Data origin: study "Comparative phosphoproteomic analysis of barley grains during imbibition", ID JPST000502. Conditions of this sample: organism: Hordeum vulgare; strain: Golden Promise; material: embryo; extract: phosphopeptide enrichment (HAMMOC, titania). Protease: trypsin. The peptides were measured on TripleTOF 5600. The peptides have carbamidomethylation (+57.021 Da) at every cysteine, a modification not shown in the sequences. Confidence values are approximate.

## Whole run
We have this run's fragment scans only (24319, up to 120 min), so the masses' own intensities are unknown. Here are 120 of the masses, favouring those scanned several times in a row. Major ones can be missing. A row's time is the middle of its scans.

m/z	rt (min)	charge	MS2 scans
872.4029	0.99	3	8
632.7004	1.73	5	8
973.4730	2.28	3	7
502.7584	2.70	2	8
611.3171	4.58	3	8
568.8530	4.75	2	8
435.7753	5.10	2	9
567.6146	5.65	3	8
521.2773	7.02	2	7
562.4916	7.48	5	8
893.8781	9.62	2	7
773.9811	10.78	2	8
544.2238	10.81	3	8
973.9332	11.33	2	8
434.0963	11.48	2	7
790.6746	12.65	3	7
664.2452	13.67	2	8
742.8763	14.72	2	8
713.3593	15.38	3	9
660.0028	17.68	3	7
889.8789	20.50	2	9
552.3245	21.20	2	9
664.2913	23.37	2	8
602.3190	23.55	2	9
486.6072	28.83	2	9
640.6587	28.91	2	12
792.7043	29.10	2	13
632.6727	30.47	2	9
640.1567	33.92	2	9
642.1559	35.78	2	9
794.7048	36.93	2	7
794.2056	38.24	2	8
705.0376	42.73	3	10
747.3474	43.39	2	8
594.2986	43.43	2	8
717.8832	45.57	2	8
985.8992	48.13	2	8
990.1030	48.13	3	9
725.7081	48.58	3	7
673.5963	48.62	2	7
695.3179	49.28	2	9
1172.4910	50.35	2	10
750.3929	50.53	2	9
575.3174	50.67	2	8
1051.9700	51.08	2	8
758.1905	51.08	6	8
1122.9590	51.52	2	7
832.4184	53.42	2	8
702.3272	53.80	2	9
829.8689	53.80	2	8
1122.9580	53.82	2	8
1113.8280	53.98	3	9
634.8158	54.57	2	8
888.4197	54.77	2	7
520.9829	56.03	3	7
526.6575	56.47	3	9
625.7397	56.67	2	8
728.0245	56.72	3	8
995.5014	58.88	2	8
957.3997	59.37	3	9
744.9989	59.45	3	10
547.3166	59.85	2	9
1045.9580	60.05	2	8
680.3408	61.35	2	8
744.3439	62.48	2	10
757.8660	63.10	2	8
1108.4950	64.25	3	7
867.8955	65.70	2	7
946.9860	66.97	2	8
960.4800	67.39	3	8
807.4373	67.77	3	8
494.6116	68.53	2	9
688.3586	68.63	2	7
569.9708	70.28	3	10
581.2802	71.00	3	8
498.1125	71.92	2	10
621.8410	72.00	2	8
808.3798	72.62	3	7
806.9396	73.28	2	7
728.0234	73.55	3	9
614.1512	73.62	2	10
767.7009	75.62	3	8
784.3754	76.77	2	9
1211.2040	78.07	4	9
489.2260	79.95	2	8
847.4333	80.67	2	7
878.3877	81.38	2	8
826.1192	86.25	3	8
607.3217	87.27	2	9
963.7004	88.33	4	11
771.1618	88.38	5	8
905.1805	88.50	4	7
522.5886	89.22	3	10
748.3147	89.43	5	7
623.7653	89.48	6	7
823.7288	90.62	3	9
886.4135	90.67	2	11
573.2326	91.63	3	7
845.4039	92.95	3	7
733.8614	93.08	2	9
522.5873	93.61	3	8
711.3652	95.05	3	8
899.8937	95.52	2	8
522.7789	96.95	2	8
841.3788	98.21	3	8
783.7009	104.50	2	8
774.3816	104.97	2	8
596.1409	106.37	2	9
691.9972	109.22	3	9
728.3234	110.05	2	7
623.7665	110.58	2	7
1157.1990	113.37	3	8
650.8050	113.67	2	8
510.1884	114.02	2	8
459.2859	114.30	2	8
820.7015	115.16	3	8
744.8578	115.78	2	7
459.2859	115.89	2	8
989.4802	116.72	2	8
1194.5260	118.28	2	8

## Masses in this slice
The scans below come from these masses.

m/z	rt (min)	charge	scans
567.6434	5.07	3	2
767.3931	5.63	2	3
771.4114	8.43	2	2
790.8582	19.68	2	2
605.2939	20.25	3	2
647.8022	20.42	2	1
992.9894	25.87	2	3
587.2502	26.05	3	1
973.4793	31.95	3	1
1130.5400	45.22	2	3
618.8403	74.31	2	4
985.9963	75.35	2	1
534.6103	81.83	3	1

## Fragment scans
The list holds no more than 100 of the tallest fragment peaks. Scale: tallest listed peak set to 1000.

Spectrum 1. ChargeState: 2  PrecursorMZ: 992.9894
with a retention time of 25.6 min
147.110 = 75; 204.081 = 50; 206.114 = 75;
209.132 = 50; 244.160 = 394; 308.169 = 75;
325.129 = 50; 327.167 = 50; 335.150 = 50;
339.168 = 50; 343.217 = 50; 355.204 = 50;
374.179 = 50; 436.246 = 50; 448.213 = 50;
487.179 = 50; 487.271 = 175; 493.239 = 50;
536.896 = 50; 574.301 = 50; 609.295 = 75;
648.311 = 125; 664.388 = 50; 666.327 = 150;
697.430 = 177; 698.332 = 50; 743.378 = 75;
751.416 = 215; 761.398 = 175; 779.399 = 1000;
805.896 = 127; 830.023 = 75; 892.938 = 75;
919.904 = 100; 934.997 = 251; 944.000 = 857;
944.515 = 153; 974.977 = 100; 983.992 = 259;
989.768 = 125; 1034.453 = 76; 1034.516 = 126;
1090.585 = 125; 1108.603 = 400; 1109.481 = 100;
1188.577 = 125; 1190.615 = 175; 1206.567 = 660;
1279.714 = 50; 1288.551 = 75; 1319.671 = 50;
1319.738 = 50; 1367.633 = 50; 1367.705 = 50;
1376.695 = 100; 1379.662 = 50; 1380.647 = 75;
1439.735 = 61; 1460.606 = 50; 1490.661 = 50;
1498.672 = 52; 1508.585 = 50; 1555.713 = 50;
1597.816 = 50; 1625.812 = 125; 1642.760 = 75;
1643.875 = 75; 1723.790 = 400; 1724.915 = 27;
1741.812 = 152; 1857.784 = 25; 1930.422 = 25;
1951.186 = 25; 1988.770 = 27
Annotated peaks: 779.40 (b8); 944.00 (precursor-H3PO4++); 1206.57 (y12); 1108.60 (y12-H3PO4); 1723.79 (b18-H2O); 983.99 (precursor-H2O++); 697.43 (y7); 761.40 (b8-H2O); 1741.81 (b18); 666.33 (b7); 805.90 (y16++); 1034.52 (b11); 648.31 (b7-H2O); 1188.58 (y12-H2O); 1376.70 (y14); 147.11 (y1); 308.17 (internal HGI); 609.30 (b6); 892.94 (y18++); 1288.55 (b13); 1642.76 (b17); 1498.67 (b15); 1319.67 (y13); 1555.71 (b16)
Match: LSSSPHGIPTGSS[+79.9663]PIGSVPK
Assignment confidence: moderate, 75%
Close rivals: LSSSPHGIPTGS[+79.9663]SPIGSVPK (very low, 20%)
The doubt is over which residue is modified.

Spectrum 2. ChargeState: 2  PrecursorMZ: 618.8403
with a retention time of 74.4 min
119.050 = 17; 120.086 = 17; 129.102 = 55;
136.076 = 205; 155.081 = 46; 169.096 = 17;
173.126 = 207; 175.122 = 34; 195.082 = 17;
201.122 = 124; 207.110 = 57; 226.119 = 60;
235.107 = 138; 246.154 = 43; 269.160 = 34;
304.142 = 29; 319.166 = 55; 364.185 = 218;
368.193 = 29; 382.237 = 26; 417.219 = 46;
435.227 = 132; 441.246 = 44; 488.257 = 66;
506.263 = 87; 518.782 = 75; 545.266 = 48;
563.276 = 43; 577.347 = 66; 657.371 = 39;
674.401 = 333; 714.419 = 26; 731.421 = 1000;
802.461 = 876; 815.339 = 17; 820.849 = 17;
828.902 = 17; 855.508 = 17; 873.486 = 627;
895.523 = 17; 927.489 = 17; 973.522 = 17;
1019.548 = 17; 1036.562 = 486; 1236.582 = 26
Annotated peaks: 731.42 (y7); 802.46 (y8); 873.49 (y9); 1036.56 (y10); 674.40 (y6); 364.19 (b3); 173.13 (a2); 136.08 (imm(Y)); 235.11 (internal YA); 435.23 (b4); 201.12 (b2); 506.26 (b5); 518.78 (y10++); 488.26 (b5-H2O); 577.35 (y5); 226.12 (internal AGP); 545.27 (b6-H2O); 155.08 (internal GP); 417.22 (b4-H2O); 246.15 (y2); 563.28 (b6); 657.37 (y6-NH3); 175.12 (y1); 169.10 (internal PA); 973.52 (b10-H2O); 1019.55 (y10-NH3)
Match: SLYAAGPALFAR
Assignment confidence: very high, 99%

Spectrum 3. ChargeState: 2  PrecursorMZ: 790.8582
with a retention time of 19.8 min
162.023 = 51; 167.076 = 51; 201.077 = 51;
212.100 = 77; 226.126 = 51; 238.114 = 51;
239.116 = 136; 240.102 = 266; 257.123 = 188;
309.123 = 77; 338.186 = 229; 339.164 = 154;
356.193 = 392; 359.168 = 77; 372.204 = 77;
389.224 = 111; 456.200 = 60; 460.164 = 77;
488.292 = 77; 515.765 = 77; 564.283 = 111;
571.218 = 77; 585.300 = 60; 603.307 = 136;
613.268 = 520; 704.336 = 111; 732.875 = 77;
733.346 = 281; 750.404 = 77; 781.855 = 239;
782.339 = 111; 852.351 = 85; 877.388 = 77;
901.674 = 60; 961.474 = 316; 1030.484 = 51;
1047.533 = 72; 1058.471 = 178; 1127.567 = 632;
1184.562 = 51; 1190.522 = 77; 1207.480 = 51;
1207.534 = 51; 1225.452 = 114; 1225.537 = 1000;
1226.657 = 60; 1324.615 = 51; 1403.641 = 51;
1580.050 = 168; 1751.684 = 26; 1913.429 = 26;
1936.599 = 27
Annotated peaks: 1225.54 (y10); 1127.57 (y10-H3PO4); 613.27 (y10++); 356.19 (b3); 961.47 (y8); 733.35 (y6-NH3); 240.10 (b2-NH3); 781.86 (precursor-H2O++); 338.19 (b3-H2O); 257.12 (b2); 339.16 (b3-NH3); 239.12 (b2-H2O); 603.31 (y5); 564.28 (y10-H3PO4++); 782.34 (precursor-NH3++); 488.29 (y4); 585.30 (y5-H2O); 1030.48 (y9-H3PO4); 1207.53 (y10-H2O); 1324.62 (y11)
Match: QQVPS[+79.9663]PNFDVQNK
Assignment confidence: very high, 99%

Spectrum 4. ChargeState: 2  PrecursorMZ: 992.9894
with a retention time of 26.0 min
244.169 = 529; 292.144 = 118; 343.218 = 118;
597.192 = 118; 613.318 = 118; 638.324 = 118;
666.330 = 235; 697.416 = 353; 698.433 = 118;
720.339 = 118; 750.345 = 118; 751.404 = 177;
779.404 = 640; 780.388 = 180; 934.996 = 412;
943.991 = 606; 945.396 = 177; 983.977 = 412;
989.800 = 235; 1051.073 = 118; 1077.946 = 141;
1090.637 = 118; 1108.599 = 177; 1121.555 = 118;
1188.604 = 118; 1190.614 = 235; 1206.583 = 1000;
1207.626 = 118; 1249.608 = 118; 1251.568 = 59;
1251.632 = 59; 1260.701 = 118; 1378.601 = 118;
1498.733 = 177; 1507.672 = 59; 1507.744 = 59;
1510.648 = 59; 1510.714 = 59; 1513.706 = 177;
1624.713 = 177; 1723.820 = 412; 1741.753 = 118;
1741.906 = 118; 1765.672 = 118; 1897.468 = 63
Annotated peaks: 1206.58 (y12); 779.40 (b8); 943.99 (precursor-H3PO4++); 244.17 (y2); 1723.82 (b18-H2O); 983.98 (precursor-H2O++); 697.42 (y7); 666.33 (b7); 1108.60 (y12-H3PO4); 1624.71 (b17-H2O); 292.14 (internal PHG); 638.32 (a7); 1121.56 (b12)
Match: LSSSPHGIPTGSS[+79.9663]PIGSVPK
Assignment confidence: high, 85%

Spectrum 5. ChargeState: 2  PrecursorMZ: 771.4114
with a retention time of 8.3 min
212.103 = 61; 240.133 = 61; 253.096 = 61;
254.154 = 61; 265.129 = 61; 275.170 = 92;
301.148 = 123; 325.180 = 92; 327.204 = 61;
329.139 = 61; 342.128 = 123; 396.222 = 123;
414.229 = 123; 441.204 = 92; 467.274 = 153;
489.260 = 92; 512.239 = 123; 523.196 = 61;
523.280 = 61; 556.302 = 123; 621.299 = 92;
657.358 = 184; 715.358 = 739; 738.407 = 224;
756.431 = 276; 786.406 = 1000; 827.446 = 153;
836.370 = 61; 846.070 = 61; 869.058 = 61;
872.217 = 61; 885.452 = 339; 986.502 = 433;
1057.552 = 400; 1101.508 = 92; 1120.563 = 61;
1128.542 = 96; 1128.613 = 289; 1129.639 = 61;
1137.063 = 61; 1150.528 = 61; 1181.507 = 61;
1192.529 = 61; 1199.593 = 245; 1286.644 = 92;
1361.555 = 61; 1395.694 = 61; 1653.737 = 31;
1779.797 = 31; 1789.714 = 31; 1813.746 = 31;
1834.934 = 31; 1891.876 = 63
Annotated peaks: 786.41 (y8); 715.36 (y7); 986.50 (y10); 1057.55 (y11); 885.45 (y9); 756.43 (b9); 1199.59 (y13); 738.41 (b9-H2O); 657.36 (b8); 827.45 (b10); 301.15 (internal AASA); 342.13 (internal PED); 396.22 (b5-H2O); 414.23 (b5); 556.30 (b7); 275.17 (y3); 325.18 (b4-H2O); 489.26 (y5); 1286.64 (y14); 1395.69 (b16)
Match: LAASAAATVAPEDVAGK
Assignment confidence: very high, 99%

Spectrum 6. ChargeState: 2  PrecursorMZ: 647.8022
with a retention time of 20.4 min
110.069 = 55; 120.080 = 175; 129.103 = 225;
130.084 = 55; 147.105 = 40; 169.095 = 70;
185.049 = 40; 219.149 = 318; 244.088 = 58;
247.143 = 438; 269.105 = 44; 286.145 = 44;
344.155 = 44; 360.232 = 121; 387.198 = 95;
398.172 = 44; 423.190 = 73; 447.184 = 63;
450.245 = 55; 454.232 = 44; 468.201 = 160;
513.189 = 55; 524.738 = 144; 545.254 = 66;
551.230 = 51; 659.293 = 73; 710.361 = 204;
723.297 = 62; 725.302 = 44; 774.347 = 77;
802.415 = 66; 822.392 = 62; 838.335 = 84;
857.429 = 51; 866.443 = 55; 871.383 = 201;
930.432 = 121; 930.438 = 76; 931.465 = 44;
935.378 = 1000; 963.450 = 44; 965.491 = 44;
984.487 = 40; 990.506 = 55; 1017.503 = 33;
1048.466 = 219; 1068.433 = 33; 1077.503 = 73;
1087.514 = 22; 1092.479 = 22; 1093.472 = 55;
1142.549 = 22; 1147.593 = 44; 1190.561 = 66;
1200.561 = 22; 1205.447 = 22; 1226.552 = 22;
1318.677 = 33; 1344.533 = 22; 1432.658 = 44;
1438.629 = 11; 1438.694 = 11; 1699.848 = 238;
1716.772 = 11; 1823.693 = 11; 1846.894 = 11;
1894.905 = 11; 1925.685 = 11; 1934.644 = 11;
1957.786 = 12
Annotated peaks: 935.38 (y8); 247.14 (b2); 219.15 (a2); 129.10 (y1-H2O); 1048.47 (y9); 871.38 (y8-CH4SO); 120.08 (imm(F)); 468.20 (y8++); 524.74 (y9++); 360.23 (b3); 838.34 (y7); 423.19 (y3); 723.30 (y6); 130.08 (y1-NH3); 398.17 (internal PDNA)
Match: FVLPDNADM[+15.9949]EK
Assignment confidence: very high, 99%

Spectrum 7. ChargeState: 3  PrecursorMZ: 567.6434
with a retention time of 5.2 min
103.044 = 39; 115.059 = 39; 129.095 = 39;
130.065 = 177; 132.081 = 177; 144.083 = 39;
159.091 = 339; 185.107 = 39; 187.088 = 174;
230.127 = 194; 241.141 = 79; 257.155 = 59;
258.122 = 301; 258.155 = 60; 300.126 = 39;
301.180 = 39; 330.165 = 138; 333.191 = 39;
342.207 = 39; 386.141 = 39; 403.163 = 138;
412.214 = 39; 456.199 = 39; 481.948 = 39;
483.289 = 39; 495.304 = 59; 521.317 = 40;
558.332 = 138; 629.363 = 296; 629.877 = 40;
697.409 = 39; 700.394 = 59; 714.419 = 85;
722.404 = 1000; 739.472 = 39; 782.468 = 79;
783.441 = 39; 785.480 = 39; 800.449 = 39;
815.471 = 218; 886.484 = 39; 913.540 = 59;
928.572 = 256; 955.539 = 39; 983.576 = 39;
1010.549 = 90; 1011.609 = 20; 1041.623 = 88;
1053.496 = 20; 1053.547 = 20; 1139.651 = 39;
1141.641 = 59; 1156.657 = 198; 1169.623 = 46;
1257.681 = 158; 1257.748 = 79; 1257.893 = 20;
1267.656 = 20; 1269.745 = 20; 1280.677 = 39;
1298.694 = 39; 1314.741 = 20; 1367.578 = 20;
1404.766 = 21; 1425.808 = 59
Annotated peaks: 722.40 (y12++); 159.09 (imm(W)); 258.12 (b2); 629.36 (y11++); 928.57 (y8); 815.47 (y7); 1156.66 (y10); 230.13 (a2); 330.17 (internal TDL); 558.33 (y5); 1041.62 (y9); 714.42 (y6); 258.16 (internal TR); 1425.81 (y12-H2O); 521.32 (y9++); 412.21 (internal PSVQ); 697.41 (y6-NH3); 1139.65 (y10-NH3)
Match: AWWTDLLTRPSVQK
Assignment confidence: very high, 99%

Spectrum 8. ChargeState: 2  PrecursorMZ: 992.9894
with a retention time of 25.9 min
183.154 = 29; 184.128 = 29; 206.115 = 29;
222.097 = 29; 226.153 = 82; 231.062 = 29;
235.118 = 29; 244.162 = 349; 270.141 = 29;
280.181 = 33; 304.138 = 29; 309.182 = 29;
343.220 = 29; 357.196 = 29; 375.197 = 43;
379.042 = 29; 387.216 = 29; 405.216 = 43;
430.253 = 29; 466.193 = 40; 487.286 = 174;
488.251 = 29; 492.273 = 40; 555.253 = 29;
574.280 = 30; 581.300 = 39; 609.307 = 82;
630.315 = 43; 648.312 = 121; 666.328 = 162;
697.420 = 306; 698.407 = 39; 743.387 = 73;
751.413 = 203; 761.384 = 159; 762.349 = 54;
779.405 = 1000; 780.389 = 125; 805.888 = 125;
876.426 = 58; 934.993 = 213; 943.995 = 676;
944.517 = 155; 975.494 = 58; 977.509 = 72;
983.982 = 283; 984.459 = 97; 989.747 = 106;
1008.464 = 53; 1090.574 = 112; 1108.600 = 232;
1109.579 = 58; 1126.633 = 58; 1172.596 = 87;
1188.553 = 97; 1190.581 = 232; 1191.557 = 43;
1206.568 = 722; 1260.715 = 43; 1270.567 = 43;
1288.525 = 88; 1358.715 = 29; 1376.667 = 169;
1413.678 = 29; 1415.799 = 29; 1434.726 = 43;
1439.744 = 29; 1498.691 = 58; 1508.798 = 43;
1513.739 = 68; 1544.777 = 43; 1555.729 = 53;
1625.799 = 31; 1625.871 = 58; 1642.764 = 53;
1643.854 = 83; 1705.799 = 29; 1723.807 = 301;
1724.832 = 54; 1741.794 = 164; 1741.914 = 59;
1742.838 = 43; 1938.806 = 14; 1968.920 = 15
The same precursor as scan 4 and at about the same time. The peaks in common include that scan's b7, b8, y2, y7 and y12.
Annotated peaks: 779.41 (b8); 1206.57 (y12); 944.00 (precursor-H3PO4++); 244.16 (y2); 697.42 (y7); 1723.81 (b18-H2O); 983.98 (precursor-H2O++); 1108.60 (y12-H3PO4); 1190.58 (b13-H3PO4); 751.41 (a8); 487.29 (y5); 1376.67 (y14); 1741.79 (b18); 666.33 (b7); 761.38 (b8-H2O); 805.89 (y16++); 648.31 (b7-H2O); 984.46 (precursor-NH3++); 1188.55 (y12-H2O); 1643.85 (b18-H3PO4); 226.15 (y2-H2O); 609.31 (b6); 977.51 (b10); 1513.74 (y15); 1498.69 (b15); 1008.46 (y10); 1555.73 (b16); 1642.76 (b17); 1270.57 (b13-H2O); 1544.78 (b17-H3PO4); 581.30 (a6); 235.12 (internal PH); 270.14 (b3-H2O)
Match: LSSSPHGIPTGSS[+79.9663]PIGSVPK
Assignment confidence: high, 85%
Close rivals: LSSSPHGIPTGS[+79.9663]SPIGSVPK (very low, 15%)
The doubt is over which residue is modified.

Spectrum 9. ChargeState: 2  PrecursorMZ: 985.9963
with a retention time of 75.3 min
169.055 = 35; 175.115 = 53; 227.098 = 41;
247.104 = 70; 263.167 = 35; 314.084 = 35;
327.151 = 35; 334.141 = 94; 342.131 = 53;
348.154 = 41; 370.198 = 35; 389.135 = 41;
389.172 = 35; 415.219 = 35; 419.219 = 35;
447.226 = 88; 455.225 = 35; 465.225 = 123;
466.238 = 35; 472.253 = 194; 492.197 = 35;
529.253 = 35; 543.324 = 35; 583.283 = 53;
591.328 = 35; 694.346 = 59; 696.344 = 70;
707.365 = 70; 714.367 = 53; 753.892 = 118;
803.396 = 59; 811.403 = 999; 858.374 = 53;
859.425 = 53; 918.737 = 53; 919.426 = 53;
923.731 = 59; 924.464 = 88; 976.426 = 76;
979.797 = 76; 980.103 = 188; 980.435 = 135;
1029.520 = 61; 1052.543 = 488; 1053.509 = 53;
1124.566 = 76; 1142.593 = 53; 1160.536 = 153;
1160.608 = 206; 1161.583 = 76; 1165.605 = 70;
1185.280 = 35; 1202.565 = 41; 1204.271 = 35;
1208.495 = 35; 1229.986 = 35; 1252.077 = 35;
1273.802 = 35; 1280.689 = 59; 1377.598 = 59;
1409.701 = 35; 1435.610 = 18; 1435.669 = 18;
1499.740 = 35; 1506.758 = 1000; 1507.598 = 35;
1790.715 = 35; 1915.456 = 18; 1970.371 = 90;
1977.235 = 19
Annotated peaks: 1506.76 (y14); 811.40 (y7); 1052.54 (y10); 472.25 (y4); 465.23 (b4); 753.89 (y14++); 334.14 (b3-H2O); 447.23 (b4-H2O); 247.10 (b2-H2O); 696.34 (y6-H2O); 342.13 (internal PED); 714.37 (y6); 919.43 (b8); 1142.59 (b11-H2O); 455.23 (y4-NH3); 1409.70 (y13); 1499.74 (b14)
Match: YTSLPEDLGALPQNPEAR
Assignment confidence: high, 90%

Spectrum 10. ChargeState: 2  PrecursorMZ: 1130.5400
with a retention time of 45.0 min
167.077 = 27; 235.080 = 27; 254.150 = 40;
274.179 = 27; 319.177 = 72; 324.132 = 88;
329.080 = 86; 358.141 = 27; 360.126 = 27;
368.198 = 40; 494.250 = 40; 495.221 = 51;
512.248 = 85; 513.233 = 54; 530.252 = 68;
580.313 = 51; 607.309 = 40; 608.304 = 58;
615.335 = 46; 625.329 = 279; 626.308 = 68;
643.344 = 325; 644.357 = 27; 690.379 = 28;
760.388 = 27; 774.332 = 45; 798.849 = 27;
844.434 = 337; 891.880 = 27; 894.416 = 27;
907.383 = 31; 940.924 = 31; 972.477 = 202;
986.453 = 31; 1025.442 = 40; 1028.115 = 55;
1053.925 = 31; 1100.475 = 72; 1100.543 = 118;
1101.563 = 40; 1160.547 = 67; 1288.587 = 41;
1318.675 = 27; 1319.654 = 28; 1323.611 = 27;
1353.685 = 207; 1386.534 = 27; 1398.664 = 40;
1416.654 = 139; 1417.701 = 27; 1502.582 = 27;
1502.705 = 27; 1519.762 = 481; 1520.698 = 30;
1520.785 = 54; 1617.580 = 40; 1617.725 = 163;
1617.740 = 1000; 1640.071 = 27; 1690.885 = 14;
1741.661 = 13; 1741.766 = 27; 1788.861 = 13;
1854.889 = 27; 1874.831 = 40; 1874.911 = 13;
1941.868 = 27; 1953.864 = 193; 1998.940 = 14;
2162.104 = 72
Annotated peaks: 1617.74 (y16); 1519.76 (y16-H3PO4); 844.43 (y9); 643.34 (b7); 625.33 (b7-H2O); 1353.69 (y14); 972.48 (y10); 1416.65 (b14); 1100.54 (y11); 512.25 (b6-H2O); 319.18 (y3); 530.25 (b6); 626.31 (b7-NH3); 1160.55 (b12); 513.23 (b6-NH3); 1288.59 (b13); 254.15 (internal PGV); 368.20 (b4-H2O); 1398.66 (b14-H2O); 907.38 (b9); 986.45 (b10-H2O); 1520.70 (y15); 760.39 (y16-H3PO4++); 894.42 (y18++); 1318.68 (b14-H3PO4); 1741.77 (b18); 1854.89 (b19); 1941.87 (b20); 1998.94 (b21); 1874.91 (y19)
Match: NASLSGIPS[+79.9663]PGVQQPGGNISGSR
Assignment confidence: very high, 99%

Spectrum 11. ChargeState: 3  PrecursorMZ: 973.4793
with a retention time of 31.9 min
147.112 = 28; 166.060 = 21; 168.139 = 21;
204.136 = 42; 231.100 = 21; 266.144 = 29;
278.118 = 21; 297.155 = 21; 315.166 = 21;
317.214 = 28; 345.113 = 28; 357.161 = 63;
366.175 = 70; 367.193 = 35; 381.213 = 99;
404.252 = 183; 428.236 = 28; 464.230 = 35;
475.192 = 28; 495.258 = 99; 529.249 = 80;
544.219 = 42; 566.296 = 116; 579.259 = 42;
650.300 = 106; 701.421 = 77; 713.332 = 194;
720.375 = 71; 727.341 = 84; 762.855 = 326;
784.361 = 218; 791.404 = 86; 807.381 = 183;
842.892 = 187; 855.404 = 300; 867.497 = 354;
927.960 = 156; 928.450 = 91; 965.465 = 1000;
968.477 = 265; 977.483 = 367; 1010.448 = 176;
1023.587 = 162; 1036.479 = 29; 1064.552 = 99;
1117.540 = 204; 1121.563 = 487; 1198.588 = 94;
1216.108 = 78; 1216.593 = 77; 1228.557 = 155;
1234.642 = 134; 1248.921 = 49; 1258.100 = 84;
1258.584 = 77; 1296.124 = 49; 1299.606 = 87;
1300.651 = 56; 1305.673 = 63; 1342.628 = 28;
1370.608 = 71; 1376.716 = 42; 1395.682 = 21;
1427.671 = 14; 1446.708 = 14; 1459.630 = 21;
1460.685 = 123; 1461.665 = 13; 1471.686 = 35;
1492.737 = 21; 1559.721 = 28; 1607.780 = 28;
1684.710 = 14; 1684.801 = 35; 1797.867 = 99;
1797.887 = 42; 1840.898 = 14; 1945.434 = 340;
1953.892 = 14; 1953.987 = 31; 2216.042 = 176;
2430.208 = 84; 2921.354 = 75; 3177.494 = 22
Annotated peaks: 965.47 (y9); 1121.56 (y11); 977.48 (b20++); 867.50 (y9-H3PO4); 762.86 (b15-H2O++); 968.48 (b20-H2O++); 842.89 (b17++); 404.25 (y4); 807.38 (b16++); 1010.45 (b9); 1023.59 (y11-H3PO4); 927.96 (b19++); 1228.56 (b11); 1234.64 (y12); 650.30 (b12++); 1797.87 (b18); 1064.55 (y10); 1299.61 (b12); 727.34 (b14-H2O++); 1258.10 (b25++); 701.42 (y7); 1370.61 (b13); 1305.67 (y13); 204.14 (y2); 579.26 (b10++); 1376.72 (y14); 1471.69 (b14); 1684.80 (b17); 1953.99 (b20); 147.11 (y1); 317.21 (y3); 1342.63 (a13); 231.10 (internal ET); 315.17 (internal AAAT)
Match: HVAEEETVDFAAATAAALGVPS[+79.9663]PTVSLGK
Assignment confidence: very high, 98%

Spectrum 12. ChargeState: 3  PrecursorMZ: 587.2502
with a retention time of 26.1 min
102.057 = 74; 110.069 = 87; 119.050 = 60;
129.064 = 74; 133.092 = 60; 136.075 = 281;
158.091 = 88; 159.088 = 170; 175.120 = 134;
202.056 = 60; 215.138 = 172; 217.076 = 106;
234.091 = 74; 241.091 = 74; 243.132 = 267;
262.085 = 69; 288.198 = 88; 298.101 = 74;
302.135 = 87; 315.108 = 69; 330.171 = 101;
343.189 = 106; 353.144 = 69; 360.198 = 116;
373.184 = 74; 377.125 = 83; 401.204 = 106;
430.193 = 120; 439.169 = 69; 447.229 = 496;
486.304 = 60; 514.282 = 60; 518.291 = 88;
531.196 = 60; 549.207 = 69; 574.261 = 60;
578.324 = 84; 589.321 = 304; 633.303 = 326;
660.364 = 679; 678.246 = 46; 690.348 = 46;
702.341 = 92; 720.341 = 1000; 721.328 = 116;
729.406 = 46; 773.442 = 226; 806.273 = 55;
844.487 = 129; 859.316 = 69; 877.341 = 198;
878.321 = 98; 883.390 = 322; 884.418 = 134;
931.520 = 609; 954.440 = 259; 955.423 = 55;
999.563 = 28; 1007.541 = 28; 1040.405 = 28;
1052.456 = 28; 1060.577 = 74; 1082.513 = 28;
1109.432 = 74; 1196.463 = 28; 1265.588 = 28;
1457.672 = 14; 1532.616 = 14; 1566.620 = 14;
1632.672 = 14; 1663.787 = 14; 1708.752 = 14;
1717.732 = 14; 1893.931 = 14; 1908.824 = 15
Annotated peaks: 720.34 (y6); 447.23 (y4); 633.30 (y5); 883.39 (y7); 136.08 (imm(Y)); 954.44 (y8); 877.34 (b8); 175.12 (y1); 430.19 (internal TAEQ); 360.20 (y3); 702.34 (y6-H2O); 158.09 (y1-NH3); 302.14 (internal TAE); 102.06 (imm(E)); 1109.43 (b10-H2O); 549.21 (b5); 859.32 (b8-H2O); 531.20 (b5-H2O); 678.25 (b6); 1040.41 (b9); 1082.51 (y9)
Match: SECTAEQAYSWSQGR
Assignment confidence: very high, 99%

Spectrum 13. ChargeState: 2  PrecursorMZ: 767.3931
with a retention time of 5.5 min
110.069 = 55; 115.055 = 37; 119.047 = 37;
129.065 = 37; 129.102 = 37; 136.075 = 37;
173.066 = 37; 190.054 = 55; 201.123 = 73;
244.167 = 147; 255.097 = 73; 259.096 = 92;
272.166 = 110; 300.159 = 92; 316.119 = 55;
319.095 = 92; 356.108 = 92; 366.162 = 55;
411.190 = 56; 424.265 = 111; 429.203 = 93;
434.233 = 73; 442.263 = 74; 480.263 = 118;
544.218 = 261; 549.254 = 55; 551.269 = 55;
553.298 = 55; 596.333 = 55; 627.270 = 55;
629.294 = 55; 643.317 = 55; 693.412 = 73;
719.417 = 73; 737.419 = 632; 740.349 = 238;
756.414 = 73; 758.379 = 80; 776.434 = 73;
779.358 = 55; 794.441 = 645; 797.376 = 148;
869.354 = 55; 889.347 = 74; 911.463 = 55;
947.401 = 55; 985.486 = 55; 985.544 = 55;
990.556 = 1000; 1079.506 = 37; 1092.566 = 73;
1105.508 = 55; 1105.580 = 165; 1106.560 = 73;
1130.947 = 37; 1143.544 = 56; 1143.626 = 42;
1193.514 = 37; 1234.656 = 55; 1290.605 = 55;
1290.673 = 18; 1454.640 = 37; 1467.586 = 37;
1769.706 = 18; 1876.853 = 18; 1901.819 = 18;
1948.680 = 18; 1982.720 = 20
Annotated peaks: 990.56 (y10); 794.44 (y8); 737.42 (y7); 544.22 (b5); 740.35 (b7); 1105.58 (y11); 797.38 (b8); 244.17 (y2); 272.17 (a3); 429.20 (b4); 300.16 (b3); 758.38 (precursor-H2O++); 442.26 (y4); 719.42 (y7-H2O); 776.43 (y8-H2O); 411.19 (b4-H2O); 779.36 (b8-H2O); 553.30 (y11++); 1234.66 (y12); 1290.61 (b13); 129.10 (y1-H2O)
Match: LGEEDPVGPPTPTPK
Assignment confidence: very high, 99%

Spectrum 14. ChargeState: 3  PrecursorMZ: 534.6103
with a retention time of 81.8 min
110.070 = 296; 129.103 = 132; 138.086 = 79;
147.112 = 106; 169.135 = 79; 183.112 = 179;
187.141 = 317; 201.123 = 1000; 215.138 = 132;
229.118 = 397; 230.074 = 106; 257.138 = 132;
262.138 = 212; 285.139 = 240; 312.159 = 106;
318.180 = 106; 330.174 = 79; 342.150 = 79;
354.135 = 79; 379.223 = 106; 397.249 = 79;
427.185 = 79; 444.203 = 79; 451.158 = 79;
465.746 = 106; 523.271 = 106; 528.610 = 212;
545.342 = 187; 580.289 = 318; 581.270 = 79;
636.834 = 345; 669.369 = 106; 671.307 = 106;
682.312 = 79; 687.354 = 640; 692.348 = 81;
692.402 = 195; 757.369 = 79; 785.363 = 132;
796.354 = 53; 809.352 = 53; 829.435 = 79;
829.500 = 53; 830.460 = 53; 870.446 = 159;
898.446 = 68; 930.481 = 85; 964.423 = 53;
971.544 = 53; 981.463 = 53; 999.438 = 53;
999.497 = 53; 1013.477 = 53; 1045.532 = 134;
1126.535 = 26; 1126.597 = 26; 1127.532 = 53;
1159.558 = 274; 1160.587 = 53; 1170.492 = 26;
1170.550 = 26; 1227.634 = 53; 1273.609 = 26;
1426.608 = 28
Annotated peaks: 201.12 (a2); 687.35 (y12++); 229.12 (b2); 636.83 (y11++); 580.29 (y10++); 110.07 (imm(H)); 1159.56 (y10); 262.14 (y2); 528.61 (precursor-H2O+++); 692.40 (y6); 1045.53 (y9); 129.10 (y1-H2O); 215.14 (internal LT); 147.11 (y1); 312.16 (b3-H2O); 318.18 (internal FGL); 523.27 (y9++)
Match: DLTLNDTHFGLIDK
Assignment confidence: very high, 99%

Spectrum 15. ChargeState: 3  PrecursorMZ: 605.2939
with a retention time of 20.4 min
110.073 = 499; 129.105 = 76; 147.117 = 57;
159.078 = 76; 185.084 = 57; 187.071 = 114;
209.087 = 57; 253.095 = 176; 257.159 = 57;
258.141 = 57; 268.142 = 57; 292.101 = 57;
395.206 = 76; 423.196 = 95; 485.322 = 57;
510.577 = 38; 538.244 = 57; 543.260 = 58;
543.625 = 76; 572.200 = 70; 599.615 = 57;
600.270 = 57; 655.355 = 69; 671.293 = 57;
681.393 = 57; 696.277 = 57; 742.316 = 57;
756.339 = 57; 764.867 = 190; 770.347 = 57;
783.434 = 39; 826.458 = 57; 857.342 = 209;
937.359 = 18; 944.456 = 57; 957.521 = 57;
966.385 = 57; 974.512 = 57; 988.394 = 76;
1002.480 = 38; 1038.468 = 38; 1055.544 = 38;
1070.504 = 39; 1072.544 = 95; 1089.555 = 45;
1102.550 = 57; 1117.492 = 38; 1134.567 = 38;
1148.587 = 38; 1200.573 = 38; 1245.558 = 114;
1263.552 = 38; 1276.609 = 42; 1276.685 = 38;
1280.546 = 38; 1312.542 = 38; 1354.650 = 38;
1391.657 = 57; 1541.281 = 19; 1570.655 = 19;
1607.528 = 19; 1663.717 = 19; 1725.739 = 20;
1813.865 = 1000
Annotated peaks: 1813.87 (precursor); 110.07 (imm(H)); 857.34 (b8); 764.87 (y13++); 187.07 (b2); 423.20 (b4); 1072.54 (y9); 159.08 (a2); 988.39 (b9); 257.16 (y2-H2O); 258.14 (a3); 599.62 (precursor-NH3+++); 742.32 (b7); 770.35 (b14++); 957.52 (y8); 1391.66 (y12); 1055.54 (y9-NH3); 1312.54 (b12-NH3)
Match: DAVHDGFDMNARPLQK
Assignment confidence: high, 90%

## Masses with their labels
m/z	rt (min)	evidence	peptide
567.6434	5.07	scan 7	AWWTDLLTRPSVQK
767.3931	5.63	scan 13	LGEEDPVGPPTPTPK
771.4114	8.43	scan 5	LAASAAATVAPEDVAGK
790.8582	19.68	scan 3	QQVPS[+79.9663]PNFDVQNK
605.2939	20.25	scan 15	DAVHDGFDMNARPLQK
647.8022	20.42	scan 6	FVLPDNADM[+15.9949]EK
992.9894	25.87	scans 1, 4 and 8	LSSSPHGIPTGSS[+79.9663]PIGSVPK (site uncertain)
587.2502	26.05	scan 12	SECTAEQAYSWSQGR
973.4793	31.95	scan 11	HVAEEETVDFAAATAAALGVPS[+79.9663]PTVSLGK
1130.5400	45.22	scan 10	NASLSGIPS[+79.9663]PGVQQPGGNISGSR
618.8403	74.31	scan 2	SLYAAGPALFAR
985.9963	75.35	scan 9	YTSLPEDLGALPQNPEAR
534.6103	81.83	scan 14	DLTLNDTHFGLIDK